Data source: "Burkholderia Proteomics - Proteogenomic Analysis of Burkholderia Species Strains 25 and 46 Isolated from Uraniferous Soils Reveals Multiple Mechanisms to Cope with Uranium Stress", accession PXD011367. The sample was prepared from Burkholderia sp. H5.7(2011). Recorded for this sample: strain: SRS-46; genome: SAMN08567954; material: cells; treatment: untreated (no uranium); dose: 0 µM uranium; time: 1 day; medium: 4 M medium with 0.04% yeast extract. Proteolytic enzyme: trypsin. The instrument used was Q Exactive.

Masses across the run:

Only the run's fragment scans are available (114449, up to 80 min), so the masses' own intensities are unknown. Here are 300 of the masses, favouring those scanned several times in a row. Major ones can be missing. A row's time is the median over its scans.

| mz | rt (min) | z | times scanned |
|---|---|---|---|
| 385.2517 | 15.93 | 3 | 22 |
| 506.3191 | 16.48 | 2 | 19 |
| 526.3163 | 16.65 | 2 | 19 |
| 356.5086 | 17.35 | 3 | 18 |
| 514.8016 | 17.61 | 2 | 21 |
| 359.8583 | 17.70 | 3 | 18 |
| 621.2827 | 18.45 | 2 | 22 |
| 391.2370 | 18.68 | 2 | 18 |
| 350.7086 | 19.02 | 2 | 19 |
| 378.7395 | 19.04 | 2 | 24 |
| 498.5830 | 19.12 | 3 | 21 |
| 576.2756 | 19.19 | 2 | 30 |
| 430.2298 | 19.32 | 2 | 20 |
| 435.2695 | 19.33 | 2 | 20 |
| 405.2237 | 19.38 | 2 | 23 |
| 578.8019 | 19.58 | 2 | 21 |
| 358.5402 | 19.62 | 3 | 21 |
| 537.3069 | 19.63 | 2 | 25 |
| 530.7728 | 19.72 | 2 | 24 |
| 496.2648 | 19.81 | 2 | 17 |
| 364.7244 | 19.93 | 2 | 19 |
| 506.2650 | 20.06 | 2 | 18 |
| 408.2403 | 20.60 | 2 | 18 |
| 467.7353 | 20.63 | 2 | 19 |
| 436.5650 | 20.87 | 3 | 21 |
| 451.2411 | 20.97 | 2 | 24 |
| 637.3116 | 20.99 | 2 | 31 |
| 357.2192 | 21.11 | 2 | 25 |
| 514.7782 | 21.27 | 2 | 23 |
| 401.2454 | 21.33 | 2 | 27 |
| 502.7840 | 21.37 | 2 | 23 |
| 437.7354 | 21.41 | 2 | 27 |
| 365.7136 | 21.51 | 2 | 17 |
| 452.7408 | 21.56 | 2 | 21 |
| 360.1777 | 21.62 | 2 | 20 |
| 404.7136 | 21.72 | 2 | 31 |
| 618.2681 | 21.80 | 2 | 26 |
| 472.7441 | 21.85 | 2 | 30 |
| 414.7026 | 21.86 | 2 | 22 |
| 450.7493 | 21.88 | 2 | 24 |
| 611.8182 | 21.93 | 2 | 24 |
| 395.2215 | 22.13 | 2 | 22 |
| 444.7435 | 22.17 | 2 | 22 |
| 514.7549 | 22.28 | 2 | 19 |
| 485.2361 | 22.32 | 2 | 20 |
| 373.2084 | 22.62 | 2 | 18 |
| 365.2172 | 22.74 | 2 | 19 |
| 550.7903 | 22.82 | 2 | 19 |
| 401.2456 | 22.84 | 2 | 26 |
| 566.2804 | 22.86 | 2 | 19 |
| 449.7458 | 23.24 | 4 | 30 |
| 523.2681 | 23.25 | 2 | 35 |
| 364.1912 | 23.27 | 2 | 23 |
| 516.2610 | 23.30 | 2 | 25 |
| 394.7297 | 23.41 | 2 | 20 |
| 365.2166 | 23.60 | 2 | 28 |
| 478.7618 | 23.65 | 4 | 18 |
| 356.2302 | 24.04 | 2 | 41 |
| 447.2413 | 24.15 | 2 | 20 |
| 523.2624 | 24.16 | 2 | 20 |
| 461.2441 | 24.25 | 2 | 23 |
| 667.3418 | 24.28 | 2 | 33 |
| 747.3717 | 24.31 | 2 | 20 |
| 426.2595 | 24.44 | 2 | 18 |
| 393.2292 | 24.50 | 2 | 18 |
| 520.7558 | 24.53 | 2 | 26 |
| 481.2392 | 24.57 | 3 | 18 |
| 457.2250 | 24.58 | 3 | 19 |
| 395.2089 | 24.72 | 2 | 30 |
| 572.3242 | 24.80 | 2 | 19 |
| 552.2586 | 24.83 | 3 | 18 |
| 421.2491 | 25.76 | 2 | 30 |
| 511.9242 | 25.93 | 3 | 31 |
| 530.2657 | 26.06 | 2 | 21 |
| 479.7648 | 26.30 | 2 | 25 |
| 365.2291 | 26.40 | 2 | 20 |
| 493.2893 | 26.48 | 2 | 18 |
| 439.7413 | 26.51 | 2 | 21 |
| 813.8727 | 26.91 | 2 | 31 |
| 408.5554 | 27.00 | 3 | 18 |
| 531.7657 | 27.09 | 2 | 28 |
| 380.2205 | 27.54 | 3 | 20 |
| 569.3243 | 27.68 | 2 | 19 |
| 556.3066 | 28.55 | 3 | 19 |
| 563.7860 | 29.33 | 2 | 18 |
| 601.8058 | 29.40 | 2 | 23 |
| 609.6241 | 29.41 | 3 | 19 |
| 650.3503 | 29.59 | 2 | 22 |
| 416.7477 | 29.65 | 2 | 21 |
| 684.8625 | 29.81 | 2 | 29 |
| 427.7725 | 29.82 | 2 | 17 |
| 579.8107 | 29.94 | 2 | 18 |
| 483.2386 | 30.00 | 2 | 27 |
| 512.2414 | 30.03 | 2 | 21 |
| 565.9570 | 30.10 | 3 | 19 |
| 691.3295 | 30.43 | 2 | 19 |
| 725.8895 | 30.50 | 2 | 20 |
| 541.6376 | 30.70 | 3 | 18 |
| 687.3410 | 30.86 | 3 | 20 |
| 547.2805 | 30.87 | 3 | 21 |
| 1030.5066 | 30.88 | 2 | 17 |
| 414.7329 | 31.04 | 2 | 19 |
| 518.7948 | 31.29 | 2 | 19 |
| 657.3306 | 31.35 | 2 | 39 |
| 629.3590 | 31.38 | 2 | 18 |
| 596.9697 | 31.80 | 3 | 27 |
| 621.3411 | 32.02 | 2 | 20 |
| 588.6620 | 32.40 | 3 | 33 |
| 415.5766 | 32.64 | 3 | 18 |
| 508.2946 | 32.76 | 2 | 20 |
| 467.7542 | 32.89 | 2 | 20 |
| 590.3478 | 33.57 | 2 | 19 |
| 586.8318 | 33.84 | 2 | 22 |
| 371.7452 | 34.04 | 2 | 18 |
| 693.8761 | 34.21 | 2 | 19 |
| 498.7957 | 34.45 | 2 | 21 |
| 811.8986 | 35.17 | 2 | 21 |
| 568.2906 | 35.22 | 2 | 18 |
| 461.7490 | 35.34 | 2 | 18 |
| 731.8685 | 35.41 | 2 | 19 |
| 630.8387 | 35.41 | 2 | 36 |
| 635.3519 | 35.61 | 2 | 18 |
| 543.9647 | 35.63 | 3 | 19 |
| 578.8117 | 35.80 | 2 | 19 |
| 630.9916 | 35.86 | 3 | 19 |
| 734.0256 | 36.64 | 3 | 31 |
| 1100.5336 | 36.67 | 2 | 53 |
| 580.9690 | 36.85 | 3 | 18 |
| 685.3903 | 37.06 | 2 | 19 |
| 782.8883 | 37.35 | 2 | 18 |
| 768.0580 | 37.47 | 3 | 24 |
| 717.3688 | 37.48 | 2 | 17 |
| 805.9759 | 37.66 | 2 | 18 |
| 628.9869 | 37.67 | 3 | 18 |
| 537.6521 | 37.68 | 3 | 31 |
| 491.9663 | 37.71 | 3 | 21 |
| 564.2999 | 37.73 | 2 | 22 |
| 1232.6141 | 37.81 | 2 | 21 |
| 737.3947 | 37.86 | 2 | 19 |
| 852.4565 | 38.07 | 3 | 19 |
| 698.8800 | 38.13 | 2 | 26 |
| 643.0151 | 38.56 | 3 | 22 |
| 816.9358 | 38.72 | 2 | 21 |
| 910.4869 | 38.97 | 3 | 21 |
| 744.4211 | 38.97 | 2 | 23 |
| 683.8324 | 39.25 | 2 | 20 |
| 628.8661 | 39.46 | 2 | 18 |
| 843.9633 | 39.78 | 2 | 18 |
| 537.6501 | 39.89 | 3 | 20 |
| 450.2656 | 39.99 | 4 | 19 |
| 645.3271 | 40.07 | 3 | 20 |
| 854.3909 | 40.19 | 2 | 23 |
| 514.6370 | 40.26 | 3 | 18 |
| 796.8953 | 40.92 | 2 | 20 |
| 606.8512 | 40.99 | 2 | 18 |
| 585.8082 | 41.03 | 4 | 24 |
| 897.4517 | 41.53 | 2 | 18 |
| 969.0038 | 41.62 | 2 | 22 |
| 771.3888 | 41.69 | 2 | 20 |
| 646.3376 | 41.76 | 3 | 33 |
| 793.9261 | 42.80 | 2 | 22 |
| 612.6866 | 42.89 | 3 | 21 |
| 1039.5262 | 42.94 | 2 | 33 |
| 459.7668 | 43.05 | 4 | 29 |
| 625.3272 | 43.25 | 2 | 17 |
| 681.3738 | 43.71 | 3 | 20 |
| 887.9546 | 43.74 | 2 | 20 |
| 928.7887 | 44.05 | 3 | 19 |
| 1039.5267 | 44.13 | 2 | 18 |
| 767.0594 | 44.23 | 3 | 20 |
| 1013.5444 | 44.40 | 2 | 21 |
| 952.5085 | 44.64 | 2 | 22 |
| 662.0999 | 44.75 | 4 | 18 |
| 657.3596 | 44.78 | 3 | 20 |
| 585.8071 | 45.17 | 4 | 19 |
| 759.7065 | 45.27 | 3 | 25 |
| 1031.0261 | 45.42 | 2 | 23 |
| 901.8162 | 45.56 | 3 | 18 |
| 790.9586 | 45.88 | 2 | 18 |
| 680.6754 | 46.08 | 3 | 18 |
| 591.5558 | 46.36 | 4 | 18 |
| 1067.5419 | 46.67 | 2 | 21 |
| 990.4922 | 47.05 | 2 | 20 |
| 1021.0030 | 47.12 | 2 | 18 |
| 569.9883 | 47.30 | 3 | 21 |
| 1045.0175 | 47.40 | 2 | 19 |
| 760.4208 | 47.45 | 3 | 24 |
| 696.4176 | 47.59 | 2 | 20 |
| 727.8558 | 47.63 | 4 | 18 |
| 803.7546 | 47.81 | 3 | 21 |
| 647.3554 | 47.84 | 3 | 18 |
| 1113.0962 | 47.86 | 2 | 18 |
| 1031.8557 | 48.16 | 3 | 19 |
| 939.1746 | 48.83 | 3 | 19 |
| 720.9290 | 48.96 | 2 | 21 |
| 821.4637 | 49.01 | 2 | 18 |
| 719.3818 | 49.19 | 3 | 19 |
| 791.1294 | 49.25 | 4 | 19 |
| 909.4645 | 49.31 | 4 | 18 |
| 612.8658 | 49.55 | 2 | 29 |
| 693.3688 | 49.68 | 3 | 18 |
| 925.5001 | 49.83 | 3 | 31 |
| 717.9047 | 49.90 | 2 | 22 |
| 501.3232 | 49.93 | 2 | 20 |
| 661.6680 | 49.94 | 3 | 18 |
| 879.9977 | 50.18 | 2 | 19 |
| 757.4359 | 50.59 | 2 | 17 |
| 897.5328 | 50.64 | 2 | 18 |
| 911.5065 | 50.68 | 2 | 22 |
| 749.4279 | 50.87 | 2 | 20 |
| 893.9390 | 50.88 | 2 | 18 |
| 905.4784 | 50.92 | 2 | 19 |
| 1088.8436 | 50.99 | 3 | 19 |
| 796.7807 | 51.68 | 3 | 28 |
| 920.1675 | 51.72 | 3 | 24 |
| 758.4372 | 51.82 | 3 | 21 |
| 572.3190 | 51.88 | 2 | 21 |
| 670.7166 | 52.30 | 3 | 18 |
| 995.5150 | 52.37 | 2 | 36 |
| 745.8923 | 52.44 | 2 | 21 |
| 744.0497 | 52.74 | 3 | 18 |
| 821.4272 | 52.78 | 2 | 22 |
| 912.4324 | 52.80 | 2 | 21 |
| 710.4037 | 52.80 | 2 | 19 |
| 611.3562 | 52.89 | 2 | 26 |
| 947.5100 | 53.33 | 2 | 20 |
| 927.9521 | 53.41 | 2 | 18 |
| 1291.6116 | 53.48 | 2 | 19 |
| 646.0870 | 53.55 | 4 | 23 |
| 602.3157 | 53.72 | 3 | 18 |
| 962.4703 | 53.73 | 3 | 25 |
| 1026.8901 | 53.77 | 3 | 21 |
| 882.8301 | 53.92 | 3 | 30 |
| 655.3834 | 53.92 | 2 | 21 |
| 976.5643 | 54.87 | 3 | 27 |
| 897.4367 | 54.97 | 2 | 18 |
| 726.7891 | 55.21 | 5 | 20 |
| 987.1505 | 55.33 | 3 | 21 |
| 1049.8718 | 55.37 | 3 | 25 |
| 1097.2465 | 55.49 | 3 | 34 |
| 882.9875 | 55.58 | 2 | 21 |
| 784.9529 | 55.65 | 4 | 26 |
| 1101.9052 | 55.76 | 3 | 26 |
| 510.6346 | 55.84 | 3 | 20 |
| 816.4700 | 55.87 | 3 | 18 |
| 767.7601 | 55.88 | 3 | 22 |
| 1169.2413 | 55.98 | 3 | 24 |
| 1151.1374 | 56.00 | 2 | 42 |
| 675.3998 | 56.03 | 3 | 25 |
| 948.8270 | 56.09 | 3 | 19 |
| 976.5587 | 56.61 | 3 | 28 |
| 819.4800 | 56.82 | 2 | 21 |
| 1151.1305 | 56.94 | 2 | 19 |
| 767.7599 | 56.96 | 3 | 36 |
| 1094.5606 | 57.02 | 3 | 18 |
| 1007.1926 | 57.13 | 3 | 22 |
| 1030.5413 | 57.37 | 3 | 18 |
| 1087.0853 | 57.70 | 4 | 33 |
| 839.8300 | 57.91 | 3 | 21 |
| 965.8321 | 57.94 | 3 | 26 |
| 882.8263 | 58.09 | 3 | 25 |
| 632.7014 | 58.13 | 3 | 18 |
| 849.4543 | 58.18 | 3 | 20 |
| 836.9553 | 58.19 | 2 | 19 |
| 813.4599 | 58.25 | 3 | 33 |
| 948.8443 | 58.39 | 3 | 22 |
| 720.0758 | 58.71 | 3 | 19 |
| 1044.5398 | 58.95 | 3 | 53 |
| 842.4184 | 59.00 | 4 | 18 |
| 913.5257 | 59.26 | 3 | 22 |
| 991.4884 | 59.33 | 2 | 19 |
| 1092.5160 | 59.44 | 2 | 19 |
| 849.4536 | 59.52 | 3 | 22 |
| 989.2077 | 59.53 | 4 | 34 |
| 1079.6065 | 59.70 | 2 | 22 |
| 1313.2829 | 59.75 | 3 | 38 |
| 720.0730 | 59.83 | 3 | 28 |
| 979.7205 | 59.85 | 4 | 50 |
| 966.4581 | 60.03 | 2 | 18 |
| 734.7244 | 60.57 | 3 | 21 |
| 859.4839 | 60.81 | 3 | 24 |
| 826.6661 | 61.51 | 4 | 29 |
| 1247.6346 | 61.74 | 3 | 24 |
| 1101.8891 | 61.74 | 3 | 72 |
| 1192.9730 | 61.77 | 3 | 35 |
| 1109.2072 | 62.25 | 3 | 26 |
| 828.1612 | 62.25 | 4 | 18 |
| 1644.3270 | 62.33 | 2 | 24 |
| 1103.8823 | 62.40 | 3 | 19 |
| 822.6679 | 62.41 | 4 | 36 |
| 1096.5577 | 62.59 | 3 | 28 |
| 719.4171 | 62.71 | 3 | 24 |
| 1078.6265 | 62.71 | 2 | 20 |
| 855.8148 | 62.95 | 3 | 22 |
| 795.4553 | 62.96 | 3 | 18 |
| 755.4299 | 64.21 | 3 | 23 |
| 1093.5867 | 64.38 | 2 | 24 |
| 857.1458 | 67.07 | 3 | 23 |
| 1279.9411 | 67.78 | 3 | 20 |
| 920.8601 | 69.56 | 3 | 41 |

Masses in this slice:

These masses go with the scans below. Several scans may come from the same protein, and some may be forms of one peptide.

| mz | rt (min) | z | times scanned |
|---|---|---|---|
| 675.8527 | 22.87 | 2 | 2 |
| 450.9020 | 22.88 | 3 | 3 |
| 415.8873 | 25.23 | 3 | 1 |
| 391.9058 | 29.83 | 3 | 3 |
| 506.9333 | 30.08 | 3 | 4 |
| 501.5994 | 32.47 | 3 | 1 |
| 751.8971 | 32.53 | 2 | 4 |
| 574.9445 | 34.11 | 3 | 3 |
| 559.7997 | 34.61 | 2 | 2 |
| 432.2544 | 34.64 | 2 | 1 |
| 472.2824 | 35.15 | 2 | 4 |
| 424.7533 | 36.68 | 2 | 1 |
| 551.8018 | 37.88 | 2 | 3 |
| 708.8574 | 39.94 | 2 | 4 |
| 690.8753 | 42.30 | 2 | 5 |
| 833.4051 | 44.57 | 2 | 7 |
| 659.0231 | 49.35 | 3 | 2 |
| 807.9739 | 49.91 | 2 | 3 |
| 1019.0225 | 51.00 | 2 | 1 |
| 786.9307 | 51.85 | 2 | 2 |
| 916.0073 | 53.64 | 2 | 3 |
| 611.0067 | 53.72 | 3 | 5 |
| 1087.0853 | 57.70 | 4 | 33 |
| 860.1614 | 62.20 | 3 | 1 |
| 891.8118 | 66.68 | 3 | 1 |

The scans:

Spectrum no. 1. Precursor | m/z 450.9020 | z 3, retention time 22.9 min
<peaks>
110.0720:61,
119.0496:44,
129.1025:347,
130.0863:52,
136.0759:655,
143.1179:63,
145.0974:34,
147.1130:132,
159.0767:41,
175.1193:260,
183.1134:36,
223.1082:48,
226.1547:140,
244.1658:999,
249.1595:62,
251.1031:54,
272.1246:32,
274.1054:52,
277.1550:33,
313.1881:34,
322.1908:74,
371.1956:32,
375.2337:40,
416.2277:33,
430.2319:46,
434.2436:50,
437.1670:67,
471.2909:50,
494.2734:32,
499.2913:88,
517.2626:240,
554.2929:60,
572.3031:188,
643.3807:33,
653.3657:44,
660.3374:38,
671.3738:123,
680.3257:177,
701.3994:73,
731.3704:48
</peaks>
ID: ATKVDGVYSADPK (99%)
Fragment annotation: y1 at 147.1130 | y2 at 244.1658 | y4 at 430.2319 | y5 at 517.2626 | y6 at 680.3257 | b6 at 572.3031 | b7 at 671.3738 | y1-H2O at 129.1025 | y1-NH3 at 130.0863 | y2-H2O at 226.1547 | b6-H2O at 554.2929 | b7-H2O at 653.3657 | a2 at 145.0974 | a7 at 643.3807 | internal SA at 159.0767 | internal YS-CO at 223.1082 | internal YS at 251.1031 | internal VDG at 272.1246 | internal SAD at 274.1054 | internal VDGV at 371.1956 | internal YSAD at 437.1670 | Imm-Y at 136.0759

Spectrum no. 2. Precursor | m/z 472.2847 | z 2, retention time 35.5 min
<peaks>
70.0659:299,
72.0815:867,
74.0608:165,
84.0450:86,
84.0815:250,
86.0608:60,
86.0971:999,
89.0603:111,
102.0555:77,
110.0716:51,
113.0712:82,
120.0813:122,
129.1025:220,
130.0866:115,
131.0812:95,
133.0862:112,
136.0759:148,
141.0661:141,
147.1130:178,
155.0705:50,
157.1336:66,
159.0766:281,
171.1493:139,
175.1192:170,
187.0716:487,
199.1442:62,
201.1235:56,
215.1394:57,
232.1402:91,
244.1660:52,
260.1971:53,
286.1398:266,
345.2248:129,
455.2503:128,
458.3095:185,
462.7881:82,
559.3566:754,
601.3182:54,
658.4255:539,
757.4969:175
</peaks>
ID: GEVVTLLGR (99%)
Fragment annotation: y1 at 175.1192 | y2 at 232.1402 | y3 at 345.2248 | y4 at 458.3095 | y5 at 559.3566 | y6 at 658.4255 | y7 at 757.4969 | b2 at 187.0716 | b3 at 286.1398 | a2 at 159.0766 | internal VV-CO at 171.1493 | internal VV at 199.1442 | internal VT at 201.1235 | internal TL at 215.1394 | Imm-V at 72.0815 | Imm-T at 74.0608 | Imm-E-H2O at 84.0450 | Imm-L/I at 86.0971 | Imm-E at 102.0555

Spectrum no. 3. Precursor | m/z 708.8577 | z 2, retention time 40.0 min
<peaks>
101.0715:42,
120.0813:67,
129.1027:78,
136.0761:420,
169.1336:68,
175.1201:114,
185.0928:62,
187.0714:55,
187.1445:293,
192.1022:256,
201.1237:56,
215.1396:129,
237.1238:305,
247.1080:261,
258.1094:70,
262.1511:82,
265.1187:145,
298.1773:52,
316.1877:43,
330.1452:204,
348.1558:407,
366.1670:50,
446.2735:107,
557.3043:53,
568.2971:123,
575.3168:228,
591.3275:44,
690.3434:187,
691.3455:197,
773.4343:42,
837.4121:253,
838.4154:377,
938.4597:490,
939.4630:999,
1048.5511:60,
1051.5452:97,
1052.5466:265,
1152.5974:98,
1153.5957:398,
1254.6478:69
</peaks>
ID: YTTITFDEAISR (99%)
Fragment annotation: y1 at 175.1201 | y2 at 262.1511 | y4 at 446.2735 | y5 at 575.3168 | y6 at 690.3434 | y7 at 837.4121 | y8 at 938.4597 | y9 at 1051.5452 | y10 at 1152.5974 | b2 at 265.1187 | b3 at 366.1670 | y5-H2O at 557.3043 | b2-H2O at 247.1080 | b3-H2O at 348.1558 | a2 at 237.1238 | internal TI-CO at 187.1445 | internal IS at 201.1237 | internal TI at 215.1396 | internal TTI-H2O at 298.1773 | internal TTI at 316.1877 | Imm-F at 120.0813 | Imm-Y at 136.0761

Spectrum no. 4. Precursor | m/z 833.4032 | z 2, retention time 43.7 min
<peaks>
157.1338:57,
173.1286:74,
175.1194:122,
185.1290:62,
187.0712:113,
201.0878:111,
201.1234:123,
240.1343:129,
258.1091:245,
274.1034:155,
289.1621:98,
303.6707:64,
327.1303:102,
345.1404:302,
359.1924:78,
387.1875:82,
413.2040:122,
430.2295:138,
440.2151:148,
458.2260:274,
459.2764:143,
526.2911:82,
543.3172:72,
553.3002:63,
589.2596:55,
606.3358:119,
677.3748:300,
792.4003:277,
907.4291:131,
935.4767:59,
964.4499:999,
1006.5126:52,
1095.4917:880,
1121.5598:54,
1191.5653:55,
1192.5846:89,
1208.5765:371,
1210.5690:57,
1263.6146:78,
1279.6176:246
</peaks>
ID: LSGEALMGDDAFGINR (99%)
Fragment annotation: y1 at 175.1194 | y2 at 289.1621 | y5 at 606.3358 | y6 at 677.3748 | y7 at 792.4003 | y8 at 907.4291 | y9 at 964.4499 | y10 at 1095.4917 | y11 at 1208.5765 | y12 at 1279.6176 | b2 at 201.1234 | b4 at 387.1875 | b5 at 458.2260 | b3-H2O at 240.1343 | b5-H2O at 440.2151 | b6-H2O at 553.3002 | a2 at 173.1286 | a4 at 359.1924 | a5 at 430.2295 | internal AL-CO at 157.1338 | internal AL at 185.1290 | internal GE at 187.0712 | internal EA at 201.0878 | internal GEA at 258.1091 | internal SGE at 274.1034 | internal SGEA at 345.1404

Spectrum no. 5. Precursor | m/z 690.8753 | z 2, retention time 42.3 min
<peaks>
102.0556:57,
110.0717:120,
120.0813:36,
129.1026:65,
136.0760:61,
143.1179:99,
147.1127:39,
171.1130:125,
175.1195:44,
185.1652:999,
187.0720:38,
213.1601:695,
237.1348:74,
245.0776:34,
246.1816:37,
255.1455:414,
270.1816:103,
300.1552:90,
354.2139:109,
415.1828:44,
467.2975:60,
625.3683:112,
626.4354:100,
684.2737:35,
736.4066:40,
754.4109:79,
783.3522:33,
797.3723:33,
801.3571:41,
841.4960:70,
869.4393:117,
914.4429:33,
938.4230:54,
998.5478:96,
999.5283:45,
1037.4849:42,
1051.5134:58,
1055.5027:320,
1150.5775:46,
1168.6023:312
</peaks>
ID: IVLGEDEGTLVHV (99%)
Fragment annotation: y2 at 255.1455 | y3 at 354.2139 | y4 at 467.2975 | y6 at 625.3683 | y7 at 754.4109 | y8 at 869.4393 | y10 at 1055.5027 | b2 at 213.1601 | b9 at 914.4429 | y2-H2O at 237.1348 | y7-H2O at 736.4066 | y10-H2O at 1037.4849 | y11-H2O at 1150.5775 | a2 at 185.1652 | internal LG-CO at 143.1179 | internal LG at 171.1130 | internal GE at 187.0720 | internal ED at 245.0776 | internal VLG at 270.1816 | internal LGE at 300.1552 | internal LGED at 415.1828 | Imm-E at 102.0556 | Imm-H at 110.0717

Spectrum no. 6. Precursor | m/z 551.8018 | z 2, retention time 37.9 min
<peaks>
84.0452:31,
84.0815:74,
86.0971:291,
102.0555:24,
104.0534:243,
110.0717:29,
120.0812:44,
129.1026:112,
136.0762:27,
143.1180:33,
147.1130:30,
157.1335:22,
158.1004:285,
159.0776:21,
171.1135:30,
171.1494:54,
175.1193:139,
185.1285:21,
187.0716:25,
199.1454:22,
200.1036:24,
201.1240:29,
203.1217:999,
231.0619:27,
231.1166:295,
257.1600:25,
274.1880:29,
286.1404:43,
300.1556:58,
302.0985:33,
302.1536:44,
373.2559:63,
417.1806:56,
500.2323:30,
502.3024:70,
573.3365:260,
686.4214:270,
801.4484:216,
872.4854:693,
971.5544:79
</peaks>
ID: MVADIAEVVR (99%)
Fragment annotation: y1 at 175.1193 | y2 at 274.1880 | y3 at 373.2559 | y4 at 502.3024 | y5 at 573.3365 | y6 at 686.4214 | y7 at 801.4484 | y8 at 872.4854 | y9 at 971.5544 | b2 at 231.1166 | b3 at 302.1536 | b4 at 417.1806 | y2-NH3 at 257.1600 | a2 at 203.1217 | internal VA-CO at 143.1180 | internal IA-CO at 157.1335 | internal AD-CO at 159.0776 | internal VA at 171.1135 | internal VV-CO at 171.1494 | internal IA at 185.1285 | internal AD at 187.0716 | internal VV at 199.1454 | internal VAD at 286.1404 | internal ADI at 300.1556 | Imm-E-H2O at 84.0452 | Imm-L/I at 86.0971 | Imm-E at 102.0555 | Imm-M at 104.0534

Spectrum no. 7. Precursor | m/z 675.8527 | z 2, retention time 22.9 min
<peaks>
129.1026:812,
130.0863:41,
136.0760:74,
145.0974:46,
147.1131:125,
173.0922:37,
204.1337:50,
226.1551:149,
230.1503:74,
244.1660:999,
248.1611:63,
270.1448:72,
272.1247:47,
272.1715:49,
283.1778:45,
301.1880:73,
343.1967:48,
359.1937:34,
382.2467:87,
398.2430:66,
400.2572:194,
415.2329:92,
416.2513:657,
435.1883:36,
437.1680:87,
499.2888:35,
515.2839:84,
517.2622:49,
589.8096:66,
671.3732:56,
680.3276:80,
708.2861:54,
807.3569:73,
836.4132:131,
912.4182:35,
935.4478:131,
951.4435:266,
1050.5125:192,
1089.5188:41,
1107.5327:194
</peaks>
The same neutral mass as scan 1, in a different charge state and at about the same time. The peaks in common include that scan's b7, y1, y2, y5 and y6.
ID: ATKVDGVYSADPK (99%)
Fragment annotation: y1 at 147.1131 | y2 at 244.1660 | y3 at 359.1937 | y5 at 517.2622 | y6 at 680.3276 | y8 at 836.4132 | y9 at 951.4435 | y10 at 1050.5125 | y11²⁺ at 589.8096 | b2 at 173.0922 | b3 at 301.1880 | b4 at 400.2572 | b5 at 515.2839 | b7 at 671.3732 | b11 at 1107.5327 | y1-H2O at 129.1026 | y1-NH3 at 130.0863 | y2-H2O at 226.1551 | b3-H2O at 283.1778 | b4-H2O at 382.2467 | b11-H2O at 1089.5188 | a2 at 145.0974 | internal TK at 230.1503 | internal VDG at 272.1247 | internal KVD at 343.1967 | internal DGVY at 435.1883 | internal YSAD at 437.1680 | Imm-Y at 136.0760

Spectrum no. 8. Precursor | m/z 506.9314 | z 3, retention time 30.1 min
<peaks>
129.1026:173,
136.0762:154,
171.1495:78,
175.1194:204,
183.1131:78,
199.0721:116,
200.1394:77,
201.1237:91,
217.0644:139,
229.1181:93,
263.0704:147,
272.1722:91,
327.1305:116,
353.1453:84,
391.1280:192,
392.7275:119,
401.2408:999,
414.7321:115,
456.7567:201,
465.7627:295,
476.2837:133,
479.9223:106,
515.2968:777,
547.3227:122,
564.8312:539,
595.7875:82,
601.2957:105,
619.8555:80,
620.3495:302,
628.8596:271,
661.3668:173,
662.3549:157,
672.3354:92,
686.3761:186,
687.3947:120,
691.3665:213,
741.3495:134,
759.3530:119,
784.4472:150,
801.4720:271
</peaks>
ID: M[Oxidation]DQVVEPYIRPR (99%)
Fragment annotation: y1 at 175.1194 | y2 at 272.1722 | y6 at 801.4720 | y6²⁺ at 401.2408 | y7²⁺ at 465.7627 | y8²⁺ at 515.2968 | y9²⁺ at 564.8312 | y10²⁺ at 628.8596 | y11²⁺ at 686.3761 | b2 at 263.0704 | b3 at 391.1280 | y5-NH3 at 687.3947 | y6-NH3 at 784.4472 | y6-NH3²⁺ at 392.7275 | y7-H2O²⁺ at 456.7567 | y10-H2O²⁺ at 619.8555 | y10-NH3²⁺ at 620.3495 | b2-CH4SO at 199.0721 | b3-CH4SO at 327.1305 | internal VE-CO at 201.1237 | internal VE at 229.1181 | Imm-Y at 136.0762

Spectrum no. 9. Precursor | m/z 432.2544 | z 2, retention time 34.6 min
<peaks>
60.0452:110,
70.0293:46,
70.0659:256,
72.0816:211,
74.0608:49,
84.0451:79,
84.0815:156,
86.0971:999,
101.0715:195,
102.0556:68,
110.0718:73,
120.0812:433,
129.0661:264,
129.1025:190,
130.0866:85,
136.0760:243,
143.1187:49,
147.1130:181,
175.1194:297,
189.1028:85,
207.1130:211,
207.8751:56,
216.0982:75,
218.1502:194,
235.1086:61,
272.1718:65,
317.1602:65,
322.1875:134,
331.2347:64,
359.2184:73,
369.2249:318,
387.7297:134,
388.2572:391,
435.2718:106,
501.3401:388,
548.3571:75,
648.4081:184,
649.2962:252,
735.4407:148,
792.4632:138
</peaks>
ID: AGSFLGLAK (99%)
Fragment annotation: y1 at 147.1130 | y2 at 218.1502 | y3 at 331.2347 | y4 at 388.2572 | y5 at 501.3401 | y6 at 648.4081 | y7 at 735.4407 | y8 at 792.4632 | b2 at 129.0661 | b3 at 216.0982 | y1-H2O at 129.1025 | y1-NH3 at 130.0866 | y7-H2O²⁺ at 359.2184 | y8-H2O²⁺ at 387.7297 | a2 at 101.0715 | internal SF-CO at 207.1130 | internal SF at 235.1086 | Imm-S at 60.0452 | Imm-K-NH3 at 84.0815 | Imm-L/I at 86.0971 | Imm-F at 120.0812

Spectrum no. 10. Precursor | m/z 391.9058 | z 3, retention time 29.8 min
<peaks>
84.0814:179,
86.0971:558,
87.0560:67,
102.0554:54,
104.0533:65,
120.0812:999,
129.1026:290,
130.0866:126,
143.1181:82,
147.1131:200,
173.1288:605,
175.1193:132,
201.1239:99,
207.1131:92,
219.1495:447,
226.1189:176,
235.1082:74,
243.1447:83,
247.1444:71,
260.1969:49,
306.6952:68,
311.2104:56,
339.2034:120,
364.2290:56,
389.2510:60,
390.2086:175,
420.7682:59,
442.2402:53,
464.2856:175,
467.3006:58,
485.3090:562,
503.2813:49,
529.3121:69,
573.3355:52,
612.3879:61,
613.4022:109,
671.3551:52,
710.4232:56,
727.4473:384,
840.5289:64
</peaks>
ID: VFSINKPGALK (99%)
Fragment annotation: y1 at 147.1131 | y2 at 260.1969 | y5 at 485.3090 | y6 at 613.4022 | y7 at 727.4473 | y7²⁺ at 364.2290 | y8 at 840.5289 | y8²⁺ at 420.7682 | y9²⁺ at 464.2856 | b2 at 247.1444 | y1-H2O at 129.1026 | y1-NH3 at 130.0866 | y7-NH3 at 710.4232 | y10-NH3²⁺ at 529.3121 | a2 at 219.1495 | internal SI-CO at 173.1288 | internal SI at 201.1239 | internal FS-CO at 207.1131 | internal PGA at 226.1189 | internal FS at 235.1082 | internal NK at 243.1447 | internal PGAL at 339.2034 | Imm-K-NH3 at 84.0814 | Imm-L/I at 86.0971 | Imm-N at 87.0560 | Imm-F at 120.0812

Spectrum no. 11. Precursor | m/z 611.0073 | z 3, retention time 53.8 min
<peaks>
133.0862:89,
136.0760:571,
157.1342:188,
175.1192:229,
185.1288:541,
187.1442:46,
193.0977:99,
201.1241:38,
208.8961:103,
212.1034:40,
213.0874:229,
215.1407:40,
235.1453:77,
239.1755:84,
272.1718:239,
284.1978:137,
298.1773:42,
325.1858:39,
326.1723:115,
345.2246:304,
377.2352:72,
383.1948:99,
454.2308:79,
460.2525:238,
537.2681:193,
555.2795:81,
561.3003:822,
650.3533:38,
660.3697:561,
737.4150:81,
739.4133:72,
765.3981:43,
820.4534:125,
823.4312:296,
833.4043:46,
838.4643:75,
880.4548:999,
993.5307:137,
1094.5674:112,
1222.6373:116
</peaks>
ID: LAVPDIGATLGYVTDAVR (99%)
Fragment annotation: y1 at 175.1192 | y3 at 345.2246 | y4 at 460.2525 | y5 at 561.3003 | y6 at 660.3697 | y7 at 823.4312 | y8 at 880.4548 | y9 at 993.5307 | y12 at 1222.6373 | b2 at 185.1288 | b3 at 284.1978 | b8 at 737.4150 | b9 at 838.4643 | y15-H2O²⁺ at 765.3981 | b9-H2O at 820.4534 | a2 at 157.1342 | internal TL-CO at 187.1442 | internal VT at 201.1241 | internal PD at 213.0874 | internal TL at 215.1407 | internal PDI at 326.1723 | internal AVPD at 383.1948 | internal PDIGA at 454.2308 | internal PDIGAT at 555.2795 | Imm-Y at 136.0760

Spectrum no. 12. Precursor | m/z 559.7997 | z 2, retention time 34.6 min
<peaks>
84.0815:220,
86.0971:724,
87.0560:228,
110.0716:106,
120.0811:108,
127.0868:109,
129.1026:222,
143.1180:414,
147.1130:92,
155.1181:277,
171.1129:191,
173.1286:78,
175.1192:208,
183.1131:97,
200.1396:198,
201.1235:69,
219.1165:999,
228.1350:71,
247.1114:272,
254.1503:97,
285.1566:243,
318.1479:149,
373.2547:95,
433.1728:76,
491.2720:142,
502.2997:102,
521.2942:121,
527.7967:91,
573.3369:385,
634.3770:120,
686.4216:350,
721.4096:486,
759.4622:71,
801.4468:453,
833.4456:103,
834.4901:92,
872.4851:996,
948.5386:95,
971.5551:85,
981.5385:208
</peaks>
Relative to scan 6, this peptide measures about 16.00 Da heavier. Recurring here: scan 6's y1, y3, y4, y5, y6, y7, y8 and y9. Shifted by that mass: that scan's b2 to 247.1114, b3 to 318.1479, b4 to 433.1728.
ID: M[Oxidation]VADIAEVVR (99%)
Fragment annotation: y1 at 175.1192 | y3 at 373.2547 | y4 at 502.2997 | y5 at 573.3369 | y6 at 686.4216 | y7 at 801.4468 | y8 at 872.4851 | y9 at 971.5551 | b2 at 247.1114 | b3 at 318.1479 | b4 at 433.1728 | b2-CH4SO at 183.1131 | b3-CH4SO at 254.1503 | a2 at 219.1165 | parent-CH4SO²⁺ at 527.7967 | Imm-L/I at 86.0971
Apparently also in the isolation window: GLNISITTTAK, charge 2, m/z 559.83; its peaks: y1 at 147.1130 | b2 at 171.1129 | b3 at 285.1566 | y5 at 521.2942 | y6 at 634.3770 | y7 at 721.4096 | y8 at 834.4901 | y9 at 948.5386

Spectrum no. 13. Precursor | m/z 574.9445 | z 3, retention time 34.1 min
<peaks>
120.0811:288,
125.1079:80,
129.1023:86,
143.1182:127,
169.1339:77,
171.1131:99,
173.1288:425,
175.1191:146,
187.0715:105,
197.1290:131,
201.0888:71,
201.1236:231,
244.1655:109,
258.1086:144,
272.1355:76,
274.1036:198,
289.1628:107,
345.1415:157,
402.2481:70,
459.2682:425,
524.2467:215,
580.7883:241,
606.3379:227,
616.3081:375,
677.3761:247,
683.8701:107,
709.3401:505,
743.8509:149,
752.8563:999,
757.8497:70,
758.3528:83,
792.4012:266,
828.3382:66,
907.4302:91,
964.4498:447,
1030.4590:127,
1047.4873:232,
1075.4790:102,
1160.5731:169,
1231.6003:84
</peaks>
ID: LSGE[Carbamidomethyl]ALMGDDAFGINR (35%); or LSGEALM[Carbamidomethyl]GDDAFGINR (20%); or [Carbamidomethyl]-LSGEALMGDDAFGINR (10%)
Same sequence; the site is what is uncertain.
Fragment annotation for the leading candidate: y1 at 175.1191 | y2 at 289.1628 | y3 at 402.2481 | y4 at 459.2682 | y5 at 606.3379 | y6 at 677.3761 | y7 at 792.4012 | y8 at 907.4302 | y9 at 964.4498 | b2 at 201.1236 | y2-NH3 at 272.1355 | a2 at 173.1288 | internal GI-CO at 143.1182 | internal GI at 171.1131 | internal DA at 187.0715 | internal E[Carbamidomethyl]A at 258.1086 | Imm-F at 120.0811

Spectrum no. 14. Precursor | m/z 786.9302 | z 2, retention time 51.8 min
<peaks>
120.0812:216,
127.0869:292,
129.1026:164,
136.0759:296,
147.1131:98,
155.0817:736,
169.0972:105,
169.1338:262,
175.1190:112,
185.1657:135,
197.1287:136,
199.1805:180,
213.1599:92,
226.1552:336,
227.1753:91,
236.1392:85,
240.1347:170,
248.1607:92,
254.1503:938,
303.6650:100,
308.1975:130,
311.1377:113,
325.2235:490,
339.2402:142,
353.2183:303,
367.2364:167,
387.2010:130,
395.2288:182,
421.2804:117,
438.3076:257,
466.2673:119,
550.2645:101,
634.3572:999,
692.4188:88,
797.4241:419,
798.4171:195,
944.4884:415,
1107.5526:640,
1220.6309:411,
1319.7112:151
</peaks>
ID: GPVVLYFYPAAFTK (99%)
Fragment annotation: y1 at 147.1131 | y2 at 248.1607 | y3 at 395.2288 | y4 at 466.2673 | y6 at 634.3572 | y7 at 797.4241 | y8 at 944.4884 | y9 at 1107.5526 | y10 at 1220.6309 | y11 at 1319.7112 | b2 at 155.0817 | b3 at 254.1503 | b4 at 353.2183 | y1-H2O at 129.1026 | b3-H2O at 236.1392 | a2 at 127.0869 | a3 at 226.1552 | a4 at 325.2235 | internal PA at 169.0972 | internal PV-CO at 169.1338 | internal VL-CO at 185.1657 | internal PV at 197.1287 | internal VL at 213.1599 | internal PAA at 240.1347 | internal YF at 311.1377 | internal PAAF at 387.2010 | Imm-F at 120.0812 | Imm-Y at 136.0759

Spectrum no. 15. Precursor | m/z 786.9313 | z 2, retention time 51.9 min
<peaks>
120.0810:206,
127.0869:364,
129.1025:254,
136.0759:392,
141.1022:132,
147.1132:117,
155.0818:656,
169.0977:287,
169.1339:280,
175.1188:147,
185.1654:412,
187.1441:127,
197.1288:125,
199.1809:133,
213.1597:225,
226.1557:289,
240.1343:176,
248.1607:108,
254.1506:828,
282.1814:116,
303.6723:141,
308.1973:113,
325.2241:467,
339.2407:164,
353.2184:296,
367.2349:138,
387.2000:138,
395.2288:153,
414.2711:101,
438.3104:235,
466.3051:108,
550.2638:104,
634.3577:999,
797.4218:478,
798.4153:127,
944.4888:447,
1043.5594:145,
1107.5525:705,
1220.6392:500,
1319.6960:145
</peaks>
The same precursor as scan 14 and at about the same time. Recurring here: scan 14's y2, y3, y6, y7, y8, y9, y10 and y11.
ID: GPVVLYFYPAAFTK (99%)
Fragment annotation: y1 at 147.1132 | y2 at 248.1607 | y3 at 395.2288 | y6 at 634.3577 | y7 at 797.4218 | y8 at 944.4888 | y9 at 1107.5525 | y10 at 1220.6392 | y11 at 1319.6960 | b2 at 155.0818 | b3 at 254.1506 | b4 at 353.2184 | b5 at 466.3051 | y1-H2O at 129.1025 | a2 at 127.0869 | a3 at 226.1557 | a4 at 325.2241 | a5 at 438.3104 | internal PA-CO at 141.1022 | internal PA at 169.0977 | internal PV-CO at 169.1339 | internal VL-CO at 185.1654 | internal PV at 197.1288 | internal VL at 213.1597 | internal PAA at 240.1343 | Imm-F at 120.0810 | Imm-Y at 136.0759

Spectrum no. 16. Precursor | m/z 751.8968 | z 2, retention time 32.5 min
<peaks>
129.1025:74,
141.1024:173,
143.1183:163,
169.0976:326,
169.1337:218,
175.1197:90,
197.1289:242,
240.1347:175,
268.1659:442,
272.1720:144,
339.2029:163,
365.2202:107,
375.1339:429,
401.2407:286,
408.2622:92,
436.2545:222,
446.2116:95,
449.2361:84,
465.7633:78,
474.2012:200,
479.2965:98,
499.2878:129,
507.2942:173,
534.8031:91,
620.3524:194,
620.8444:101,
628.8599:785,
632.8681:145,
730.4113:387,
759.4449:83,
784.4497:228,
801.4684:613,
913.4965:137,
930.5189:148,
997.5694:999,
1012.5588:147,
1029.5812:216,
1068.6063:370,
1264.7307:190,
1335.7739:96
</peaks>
Relative to scan 8, the neutral mass is about 15.99 Da lighter. Shared peaks include that scan's y1, y2, y6, y6²⁺, y7²⁺ and y10²⁺. Moved by the same mass: scan 8's b3 to 375.1339.
ID: MDQVVEPYIRPR (99%)
Fragment annotation: y1 at 175.1197 | y2 at 272.1720 | y6 at 801.4684 | y6²⁺ at 401.2407 | y7 at 930.5189 | y7²⁺ at 465.7633 | y8 at 1029.5812 | y10²⁺ at 628.8599 | b3 at 375.1339 | b4 at 474.2012 | y6-NH3 at 784.4497 | y7-NH3 at 913.4965 | y8-NH3 at 1012.5588 | y10-NH3²⁺ at 620.3524

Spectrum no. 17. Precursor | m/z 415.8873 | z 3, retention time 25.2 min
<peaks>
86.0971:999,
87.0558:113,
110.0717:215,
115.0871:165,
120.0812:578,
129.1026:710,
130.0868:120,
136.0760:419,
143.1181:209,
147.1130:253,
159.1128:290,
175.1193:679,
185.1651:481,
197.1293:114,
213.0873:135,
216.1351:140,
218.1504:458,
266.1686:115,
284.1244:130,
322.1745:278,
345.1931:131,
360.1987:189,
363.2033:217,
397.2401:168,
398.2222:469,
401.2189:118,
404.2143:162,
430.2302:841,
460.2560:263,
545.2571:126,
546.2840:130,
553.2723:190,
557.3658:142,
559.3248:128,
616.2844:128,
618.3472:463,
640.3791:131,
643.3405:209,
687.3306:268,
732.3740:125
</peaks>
ID: SKFPVAADPDAK (99%)
Fragment annotation: y1 at 147.1130 | y2 at 218.1504 | y4 at 430.2302 | y5 at 545.2571 | y7 at 687.3306 | b2 at 216.1351 | b3 at 363.2033 | b4 at 460.2560 | b5 at 559.3248 | y1-H2O at 129.1026 | y1-NH3 at 130.0868 | b3-H2O at 345.1931 | internal ADP at 284.1244 | Imm-F at 120.0812

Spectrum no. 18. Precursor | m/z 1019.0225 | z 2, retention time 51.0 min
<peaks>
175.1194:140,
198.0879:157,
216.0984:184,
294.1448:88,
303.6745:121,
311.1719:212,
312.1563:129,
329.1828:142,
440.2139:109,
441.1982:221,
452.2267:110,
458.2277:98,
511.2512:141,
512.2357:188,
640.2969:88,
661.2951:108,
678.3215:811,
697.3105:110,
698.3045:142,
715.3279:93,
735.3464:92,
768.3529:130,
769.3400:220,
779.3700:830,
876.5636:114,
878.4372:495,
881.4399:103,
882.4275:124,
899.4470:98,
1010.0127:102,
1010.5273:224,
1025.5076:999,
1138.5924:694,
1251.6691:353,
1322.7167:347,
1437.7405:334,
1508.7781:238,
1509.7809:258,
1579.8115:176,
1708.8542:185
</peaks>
ID: QSIEAADALLFVTPEYNR (99%)
Fragment annotation: y1 at 175.1194 | y3 at 452.2267 | y5 at 678.3215 | y6 at 779.3700 | y7 at 878.4372 | y8 at 1025.5076 | y9 at 1138.5924 | y10 at 1251.6691 | y11 at 1322.7167 | y12 at 1437.7405 | y13 at 1508.7781 | y14 at 1579.8115 | y15 at 1708.8542 | b2 at 216.0984 | b3 at 329.1828 | b4 at 458.2277 | b7 at 715.3279 | b9 at 899.4470 | y5-NH3 at 661.2951 | b2-H2O at 198.0879 | b3-H2O at 311.1719 | b3-NH3 at 312.1563 | b4-H2O at 440.2139 | b4-NH3 at 441.1982 | b5-H2O at 511.2512 | b5-NH3 at 512.2357 | b7-H2O at 697.3105 | b7-NH3 at 698.3045 | b8-H2O at 768.3529 | b8-NH3 at 769.3400 | b9-H2O at 881.4399 | b9-NH3 at 882.4275 | parent-H2O²⁺ at 1010.0127 | y13+i at 1509.7809

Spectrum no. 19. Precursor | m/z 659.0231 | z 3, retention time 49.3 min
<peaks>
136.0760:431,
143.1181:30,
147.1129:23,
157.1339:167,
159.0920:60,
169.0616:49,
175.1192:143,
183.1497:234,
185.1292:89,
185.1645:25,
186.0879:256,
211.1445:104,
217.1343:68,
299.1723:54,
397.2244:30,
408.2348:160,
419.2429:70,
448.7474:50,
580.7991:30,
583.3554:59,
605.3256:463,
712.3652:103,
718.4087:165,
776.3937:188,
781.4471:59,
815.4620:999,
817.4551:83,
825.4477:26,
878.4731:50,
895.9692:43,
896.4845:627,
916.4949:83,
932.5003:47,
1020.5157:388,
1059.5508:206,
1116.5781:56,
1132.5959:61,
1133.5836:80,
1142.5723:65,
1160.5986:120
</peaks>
ID: ALLREPTDYTPIWLMR (99%)
Fragment annotation: y1 at 175.1192 | y3 at 419.2429 | y4 at 605.3256 | y5 at 718.4087 | y6 at 815.4620 | y6²⁺ at 408.2348 | y14²⁺ at 895.9692 | b2 at 185.1292 | b5 at 583.3554 | b8 at 896.4845 | b8²⁺ at 448.7474 | b9 at 1059.5508 | b10 at 1160.5986 | b10²⁺ at 580.7991 | b8-H2O at 878.4731 | a2 at 157.1339 | a10 at 1132.5959 | internal PI-CO at 183.1497 | internal PI at 211.1445 | internal PIW at 397.2244 | Imm-Y at 136.0760 | Imm-W at 159.0920

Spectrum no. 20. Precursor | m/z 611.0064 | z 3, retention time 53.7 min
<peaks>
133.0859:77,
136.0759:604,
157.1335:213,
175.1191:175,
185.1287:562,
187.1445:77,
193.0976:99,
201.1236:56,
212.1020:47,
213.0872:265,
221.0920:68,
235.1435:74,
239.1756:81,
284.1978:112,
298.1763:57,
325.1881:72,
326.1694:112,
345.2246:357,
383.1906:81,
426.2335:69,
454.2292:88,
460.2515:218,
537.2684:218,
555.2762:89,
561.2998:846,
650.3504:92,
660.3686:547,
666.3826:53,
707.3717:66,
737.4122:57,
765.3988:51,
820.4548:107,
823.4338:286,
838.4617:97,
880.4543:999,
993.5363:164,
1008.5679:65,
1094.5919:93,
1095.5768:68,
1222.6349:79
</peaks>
The same precursor as scan 11 and at about the same time. The peaks in common include scan 11's y3, y4, y5, y6, y7, y8, y9 and y12.
ID: LAVPDIGATLGYVTDAVR (99%)
Fragment annotation: y1 at 175.1191 | y3 at 345.2246 | y4 at 460.2515 | y5 at 561.2998 | y6 at 660.3686 | y7 at 823.4338 | y8 at 880.4543 | y9 at 993.5363 | y10 at 1094.5919 | y12 at 1222.6349 | b2 at 185.1287 | b3 at 284.1978 | b7 at 666.3826 | b9 at 838.4617 | b11 at 1008.5679 | y15-H2O²⁺ at 765.3988 | b9-H2O at 820.4548 | a2 at 157.1335 | internal GY-CO at 193.0976 | internal VT at 201.1236 | internal PD at 213.0872 | internal GY at 221.0920 | internal PDI at 326.1694 | internal AVPD at 383.1906 | internal PDIGA at 454.2292 | internal PDIGAT at 555.2762 | Imm-Y at 136.0759

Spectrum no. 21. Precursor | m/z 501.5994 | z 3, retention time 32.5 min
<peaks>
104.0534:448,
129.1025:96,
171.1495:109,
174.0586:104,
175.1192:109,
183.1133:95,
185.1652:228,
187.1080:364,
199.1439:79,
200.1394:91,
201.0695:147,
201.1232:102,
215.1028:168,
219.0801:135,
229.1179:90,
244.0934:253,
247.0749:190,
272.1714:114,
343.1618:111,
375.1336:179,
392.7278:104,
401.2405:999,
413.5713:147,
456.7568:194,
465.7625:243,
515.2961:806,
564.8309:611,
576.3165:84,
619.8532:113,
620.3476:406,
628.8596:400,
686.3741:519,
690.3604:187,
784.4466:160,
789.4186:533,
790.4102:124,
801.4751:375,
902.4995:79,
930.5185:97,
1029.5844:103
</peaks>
The same neutral mass as scan 16, at another charge and at about the same time. Shared peaks include that scan's y1, y2, y6, y6²⁺, y7, y7²⁺, y8 and y10²⁺.
ID: MDQVVEPYIRPR (99%)
Fragment annotation: y1 at 175.1192 | y2 at 272.1714 | y6 at 801.4751 | y6²⁺ at 401.2405 | y7 at 930.5185 | y7²⁺ at 465.7625 | y8 at 1029.5844 | y8²⁺ at 515.2961 | y9²⁺ at 564.8309 | y10²⁺ at 628.8596 | y11²⁺ at 686.3741 | b2 at 247.0749 | b3 at 375.1336 | y6-NH3 at 784.4466 | y6-NH3²⁺ at 392.7278 | y7-H2O²⁺ at 456.7568 | y10-H2O²⁺ at 619.8532 | y10-NH3²⁺ at 620.3476 | a2 at 219.0801 | internal VV-CO at 171.1495 | internal VV at 199.1439 | internal VE-CO at 201.1232 | internal VE at 229.1179 | internal DQ at 244.0934 | internal DQV at 343.1618 | Imm-M at 104.0534

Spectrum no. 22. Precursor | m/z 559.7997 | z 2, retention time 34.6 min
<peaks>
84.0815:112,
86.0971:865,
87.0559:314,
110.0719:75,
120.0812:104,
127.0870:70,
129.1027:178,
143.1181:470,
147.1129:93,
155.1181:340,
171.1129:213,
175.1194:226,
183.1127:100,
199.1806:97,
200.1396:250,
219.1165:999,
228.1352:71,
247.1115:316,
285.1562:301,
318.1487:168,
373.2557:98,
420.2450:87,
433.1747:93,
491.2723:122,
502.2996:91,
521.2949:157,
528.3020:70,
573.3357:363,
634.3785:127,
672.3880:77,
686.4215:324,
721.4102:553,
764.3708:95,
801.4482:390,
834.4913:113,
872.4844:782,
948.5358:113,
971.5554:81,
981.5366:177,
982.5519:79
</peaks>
Same precursor as scan 12 and at about the same time. The peaks in common include that scan's y1, y3, y4, y5, y6, y7, y8 and y9.
ID: M[Oxidation]VADIAEVVR (99%)
Fragment annotation: y1 at 175.1194 | y3 at 373.2557 | y4 at 502.2996 | y5 at 573.3357 | y6 at 686.4215 | y7 at 801.4482 | y8 at 872.4844 | y9 at 971.5554 | b2 at 247.1115 | b3 at 318.1487 | b4 at 433.1747 | b2-CH4SO at 183.1127 | a2 at 219.1165 | Imm-L/I at 86.0971
Apparently also in the isolation window: GLNISITTTAK, charge 2, m/z 559.83; its peaks: y1 at 147.1129 | b2 at 171.1129 | b3 at 285.1562 | y4 at 420.2450 | y5 at 521.2949 | y6 at 634.3785 | y7 at 721.4102 | y8 at 834.4913 | y9 at 948.5358

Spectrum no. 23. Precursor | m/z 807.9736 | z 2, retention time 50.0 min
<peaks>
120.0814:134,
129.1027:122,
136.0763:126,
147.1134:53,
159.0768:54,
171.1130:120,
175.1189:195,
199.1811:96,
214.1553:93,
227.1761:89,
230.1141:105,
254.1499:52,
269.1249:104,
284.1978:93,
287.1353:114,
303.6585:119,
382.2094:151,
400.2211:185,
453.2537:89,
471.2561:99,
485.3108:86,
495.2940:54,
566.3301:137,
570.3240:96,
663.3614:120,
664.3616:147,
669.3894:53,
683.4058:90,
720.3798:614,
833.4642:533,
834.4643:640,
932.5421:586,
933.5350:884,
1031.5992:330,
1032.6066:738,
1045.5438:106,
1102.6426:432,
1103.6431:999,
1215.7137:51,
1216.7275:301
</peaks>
ID: LGTQLAVVIGGGNIFR (99%)
Fragment annotation: y1 at 175.1189 | y6 at 663.3614 | y7 at 720.3798 | y8 at 833.4642 | y9 at 932.5421 | y10 at 1031.5992 | y11 at 1102.6426 | y12 at 1215.7137 | b2 at 171.1130 | b4 at 400.2211 | b7 at 683.4058 | b3-H2O at 254.1499 | b4-H2O at 382.2094 | b5-H2O at 495.2940 | b6-H2O at 566.3301 | internal GT at 159.0768 | internal TQ at 230.1141 | internal GTQ-H2O at 269.1249 | internal LAV at 284.1978 | internal GTQ at 287.1353 | Imm-F at 120.0814

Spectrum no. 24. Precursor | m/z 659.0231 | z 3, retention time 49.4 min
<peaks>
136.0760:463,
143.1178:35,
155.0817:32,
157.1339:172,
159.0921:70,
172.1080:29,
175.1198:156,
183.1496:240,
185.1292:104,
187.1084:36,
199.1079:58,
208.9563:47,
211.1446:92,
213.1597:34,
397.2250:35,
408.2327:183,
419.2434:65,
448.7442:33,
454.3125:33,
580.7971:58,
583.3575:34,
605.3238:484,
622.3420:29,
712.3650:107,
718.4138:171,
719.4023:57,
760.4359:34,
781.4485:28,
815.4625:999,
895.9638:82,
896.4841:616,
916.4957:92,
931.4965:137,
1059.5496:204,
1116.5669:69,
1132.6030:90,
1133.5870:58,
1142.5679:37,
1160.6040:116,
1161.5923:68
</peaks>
Same precursor as scan 19 and at about the same time. Recurring here: that scan's b10²⁺, y1, y3, y4, y5, y6, y6²⁺ and y14²⁺.
ID: ALLREPTDYTPIWLMR (99%)
Fragment annotation: y1 at 175.1198 | y3 at 419.2434 | y4 at 605.3238 | y5 at 718.4138 | y6 at 815.4625 | y6²⁺ at 408.2327 | y7 at 916.4957 | y14²⁺ at 895.9638 | b2 at 185.1292 | b4 at 454.3125 | b5 at 583.3575 | b7 at 781.4485 | b8 at 896.4841 | b8²⁺ at 448.7442 | b9 at 1059.5496 | b10 at 1160.6040 | b10²⁺ at 580.7971 | b10-H2O at 1142.5679 | a2 at 157.1339 | a10 at 1132.6030 | internal PI-CO at 183.1496 | internal PT at 199.1079 | internal PI at 211.1446 | internal PIW at 397.2250 | Imm-Y at 136.0760 | Imm-W at 159.0921

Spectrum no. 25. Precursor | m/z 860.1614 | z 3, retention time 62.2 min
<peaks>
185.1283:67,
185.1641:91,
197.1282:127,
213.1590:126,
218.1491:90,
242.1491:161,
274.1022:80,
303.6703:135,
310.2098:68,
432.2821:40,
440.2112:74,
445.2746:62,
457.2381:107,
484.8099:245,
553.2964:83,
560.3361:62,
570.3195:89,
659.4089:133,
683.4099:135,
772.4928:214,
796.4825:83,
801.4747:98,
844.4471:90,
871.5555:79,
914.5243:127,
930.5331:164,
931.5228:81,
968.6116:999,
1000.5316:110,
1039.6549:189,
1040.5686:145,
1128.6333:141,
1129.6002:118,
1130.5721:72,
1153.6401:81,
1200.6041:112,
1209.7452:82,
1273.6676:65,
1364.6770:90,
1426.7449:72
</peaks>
ID: TGANLLLLDEISEGLAPVIVQTLAK (99%)
Fragment annotation: y2 at 218.1491 | y4 at 432.2821 | y5 at 560.3361 | y6 at 659.4089 | y7 at 772.4928 | y8 at 871.5555 | y9 at 968.6116 | y9²⁺ at 484.8099 | y10 at 1039.6549 | y12 at 1209.7452 | b5 at 457.2381 | b6 at 570.3195 | b7 at 683.4099 | b8 at 796.4825 | b10 at 1040.5686 | b11 at 1153.6401 | b14 at 1426.7449 | b5-NH3 at 440.2112 | b6-NH3 at 553.2964 | internal LA at 185.1283 | internal VI-CO at 185.1641 | internal PV at 197.1282 | internal VI at 213.1590 | internal GLA at 242.1491 | internal SEG at 274.1022 | internal PVI at 310.2098

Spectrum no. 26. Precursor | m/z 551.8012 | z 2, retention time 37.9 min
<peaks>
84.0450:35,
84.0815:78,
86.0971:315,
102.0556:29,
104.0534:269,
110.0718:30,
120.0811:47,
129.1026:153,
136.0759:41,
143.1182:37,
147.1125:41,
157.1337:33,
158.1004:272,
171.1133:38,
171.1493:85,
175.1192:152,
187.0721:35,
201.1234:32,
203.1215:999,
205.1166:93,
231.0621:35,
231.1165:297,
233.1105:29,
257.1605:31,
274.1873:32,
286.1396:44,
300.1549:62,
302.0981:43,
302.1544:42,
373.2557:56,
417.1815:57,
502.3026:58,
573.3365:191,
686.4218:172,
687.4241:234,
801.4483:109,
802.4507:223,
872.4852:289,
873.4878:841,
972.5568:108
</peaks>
The same precursor as scan 6 and at about the same time. Shared peaks include that scan's y1, y2, y3, y4, y5, y6, y7 and y8.
ID: MVADIAEVVR (99%)
Fragment annotation: y1 at 175.1192 | y2 at 274.1873 | y3 at 373.2557 | y4 at 502.3026 | y5 at 573.3365 | y6 at 686.4218 | y7 at 801.4483 | y8 at 872.4852 | b2 at 231.1165 | b3 at 302.1544 | b4 at 417.1815 | y2-NH3 at 257.1605 | a2 at 203.1215 | internal VA-CO at 143.1182 | internal VA at 171.1133 | internal AD at 187.0721 | internal VAD at 286.1396 | internal ADI at 300.1549 | Imm-E-H2O at 84.0450 | Imm-L/I at 86.0971 | Imm-E at 102.0556 | Imm-M at 104.0534

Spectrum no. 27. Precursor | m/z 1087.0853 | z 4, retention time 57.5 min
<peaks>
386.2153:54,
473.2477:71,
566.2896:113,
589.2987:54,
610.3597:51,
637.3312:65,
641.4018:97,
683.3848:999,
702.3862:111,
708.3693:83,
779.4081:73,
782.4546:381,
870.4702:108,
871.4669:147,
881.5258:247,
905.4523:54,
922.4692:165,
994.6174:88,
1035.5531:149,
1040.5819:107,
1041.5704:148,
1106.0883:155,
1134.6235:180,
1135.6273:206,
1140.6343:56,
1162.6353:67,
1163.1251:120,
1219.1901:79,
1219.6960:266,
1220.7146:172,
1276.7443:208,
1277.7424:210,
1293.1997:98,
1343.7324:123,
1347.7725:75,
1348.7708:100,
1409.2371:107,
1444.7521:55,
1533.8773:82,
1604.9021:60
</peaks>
ID: unidentified

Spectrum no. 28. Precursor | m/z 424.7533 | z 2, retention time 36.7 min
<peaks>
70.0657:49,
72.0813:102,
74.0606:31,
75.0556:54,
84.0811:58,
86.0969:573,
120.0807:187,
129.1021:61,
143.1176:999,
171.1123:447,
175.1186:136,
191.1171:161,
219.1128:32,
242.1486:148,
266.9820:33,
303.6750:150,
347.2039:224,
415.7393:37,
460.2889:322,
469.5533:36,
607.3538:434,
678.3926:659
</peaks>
ID: GIAFLATR (99%)
Fragment annotation: y1 at 175.1186 | y3 at 347.2039 | y4 at 460.2889 | y5 at 607.3538 | y6 at 678.3926 | b2 at 171.1123 | b3 at 242.1486 | a2 at 143.1176 | internal AF-CO at 191.1171 | internal AF at 219.1128 | Imm-T at 74.0606 | Imm-L/I at 86.0969 | Imm-F at 120.0807

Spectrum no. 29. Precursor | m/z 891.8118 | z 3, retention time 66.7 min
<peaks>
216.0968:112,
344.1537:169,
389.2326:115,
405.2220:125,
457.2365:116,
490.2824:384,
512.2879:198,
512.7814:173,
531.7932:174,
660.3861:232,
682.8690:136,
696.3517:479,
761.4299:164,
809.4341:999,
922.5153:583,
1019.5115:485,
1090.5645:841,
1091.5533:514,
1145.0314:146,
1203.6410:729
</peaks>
ID: no reliable match

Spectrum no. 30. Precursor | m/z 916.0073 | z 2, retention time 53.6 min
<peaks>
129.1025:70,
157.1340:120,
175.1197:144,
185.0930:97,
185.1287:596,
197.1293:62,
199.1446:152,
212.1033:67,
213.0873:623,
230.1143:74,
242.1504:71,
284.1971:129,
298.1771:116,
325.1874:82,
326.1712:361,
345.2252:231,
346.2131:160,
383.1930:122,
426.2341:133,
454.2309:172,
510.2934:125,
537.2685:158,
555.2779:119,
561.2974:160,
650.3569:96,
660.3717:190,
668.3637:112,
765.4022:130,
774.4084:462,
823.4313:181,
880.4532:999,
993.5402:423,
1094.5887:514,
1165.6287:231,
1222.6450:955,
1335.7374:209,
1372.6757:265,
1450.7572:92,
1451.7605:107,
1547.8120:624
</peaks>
The same neutral mass as scan 11, at another charge and at about the same time. The peaks in common include that scan's y1, y3, y5, y6, y7, y8, y9 and y12.
ID: LAVPDIGATLGYVTDAVR (99%)
Fragment annotation: y1 at 175.1197 | y3 at 345.2252 | y5 at 561.2974 | y6 at 660.3717 | y7 at 823.4313 | y8 at 880.4532 | y9 at 993.5402 | y10 at 1094.5887 | y11 at 1165.6287 | y12 at 1222.6450 | y13 at 1335.7374 | y13²⁺ at 668.3637 | y14 at 1450.7572 | y15 at 1547.8120 | y15²⁺ at 774.4084 | b2 at 185.1287 | b3 at 284.1971 | y15-H2O²⁺ at 765.4022 | a2 at 157.1340 | internal PD-CO at 185.0930 | internal VP at 197.1293 | internal GAT-H2O at 212.1033 | internal PD at 213.0873 | internal GAT at 230.1143 | internal IGA at 242.1504 | internal PDI at 326.1712 | internal AVPD at 383.1930 | internal PDIGA at 454.2309 | internal PDIGAT at 555.2779 | y14+i at 1451.7605

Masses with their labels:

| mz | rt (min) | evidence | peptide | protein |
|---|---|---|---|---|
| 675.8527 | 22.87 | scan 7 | ATKVDGVYSADPK | pyrH |
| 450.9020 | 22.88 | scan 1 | ATKVDGVYSADPK | pyrH |
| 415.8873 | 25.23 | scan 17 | SKFPVAADPDAK | thioredoxin-dependent peroxiredoxin (A0A1B4PWC4) |
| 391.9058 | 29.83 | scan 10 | VFSINKPGALK | pyrH |
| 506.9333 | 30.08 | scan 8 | M[Oxidation]DQVVEPYIRPR | pyrH |
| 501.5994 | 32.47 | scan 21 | MDQVVEPYIRPR | pyrH |
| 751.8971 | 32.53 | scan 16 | MDQVVEPYIRPR | pyrH |
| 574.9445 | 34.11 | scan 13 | LSGE[Carbamidomethyl]ALMGDDAFGINR (only a guess) | pyrH, if the peptide is right |
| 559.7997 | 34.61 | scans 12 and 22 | M[Oxidation]VADIAEVVR | pyrH |
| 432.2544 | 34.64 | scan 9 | AGSFLGLAK | hemE |
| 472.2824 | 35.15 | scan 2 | GEVVTLLGR | Branched chain amino acid ABC transporter ATPase (A0AAE8NEP0) |
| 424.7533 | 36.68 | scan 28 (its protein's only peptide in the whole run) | GIAFLATR | acpS (rests on one peptide) |
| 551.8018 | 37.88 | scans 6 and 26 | MVADIAEVVR | pyrH |
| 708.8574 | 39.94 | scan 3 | YTTITFDEAISR | pyrH |
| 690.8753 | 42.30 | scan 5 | IVLGEDEGTLVHV | pyrH |
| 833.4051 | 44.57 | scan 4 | LSGEALMGDDAFGINR | pyrH |
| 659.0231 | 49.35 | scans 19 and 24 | ALLREPTDYTPIWLMR | hemE |
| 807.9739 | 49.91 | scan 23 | LGTQLAVVIGGGNIFR | pyrH |
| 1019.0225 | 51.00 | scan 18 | QSIEAADALLFVTPEYNR | NADPH-dependent FMN reductase (A0A0J5WIF4) |
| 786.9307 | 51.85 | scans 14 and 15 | GPVVLYFYPAAFTK | thioredoxin-dependent peroxiredoxin (A0A1B4PWC4) |
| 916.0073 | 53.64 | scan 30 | LAVPDIGATLGYVTDAVR | hemE |
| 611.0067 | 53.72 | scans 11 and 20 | LAVPDIGATLGYVTDAVR | hemE |
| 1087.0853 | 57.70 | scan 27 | unknown | - |
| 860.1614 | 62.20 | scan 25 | TGANLLLLDEISEGLAPVIVQTLAK | a variant or close relative of Branched chain amino acid ABC transporter ATPase (A0AAE8NEP0) |
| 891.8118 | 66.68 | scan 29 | unknown | - |

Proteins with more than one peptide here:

- Scans 1, 3, 4, 5, 6, 7, 8, 10, 12, 16, 21, 22, 23 and 26: 8 peptides of Uridylate kinase (pyrH, A0A081V189, Burkholderia cepacia). These scans cover residues 12-27, 33-58, 106-117, 160-172, 180-191, 213-223 and 225-237 of its 237 residues. Scan 13 may belong here too.
- Scans 2 and 25: 2 peptides of Branched chain amino acid ABC transporter ATPase (livF_8, A0AAE8NEP0, Burkholderia cepacia) or of its close relatives.
- Scans 9, 11, 19, 20, 24 and 30: 3 peptides of Uroporphyrinogen decarboxylase (hemE, A0AB73FQT8, Burkholderia ubonensis). These scans cover residues 25-40, 56-64 and 125-142 of its 376 residues.
- Scans 14, 15 and 17: 2 peptides of thioredoxin-dependent peroxiredoxin (WT26_09270, A0A1B4PWC4, Burkholderia cepacia). These scans cover residues 57-70 and 114-125 of its 184 residues.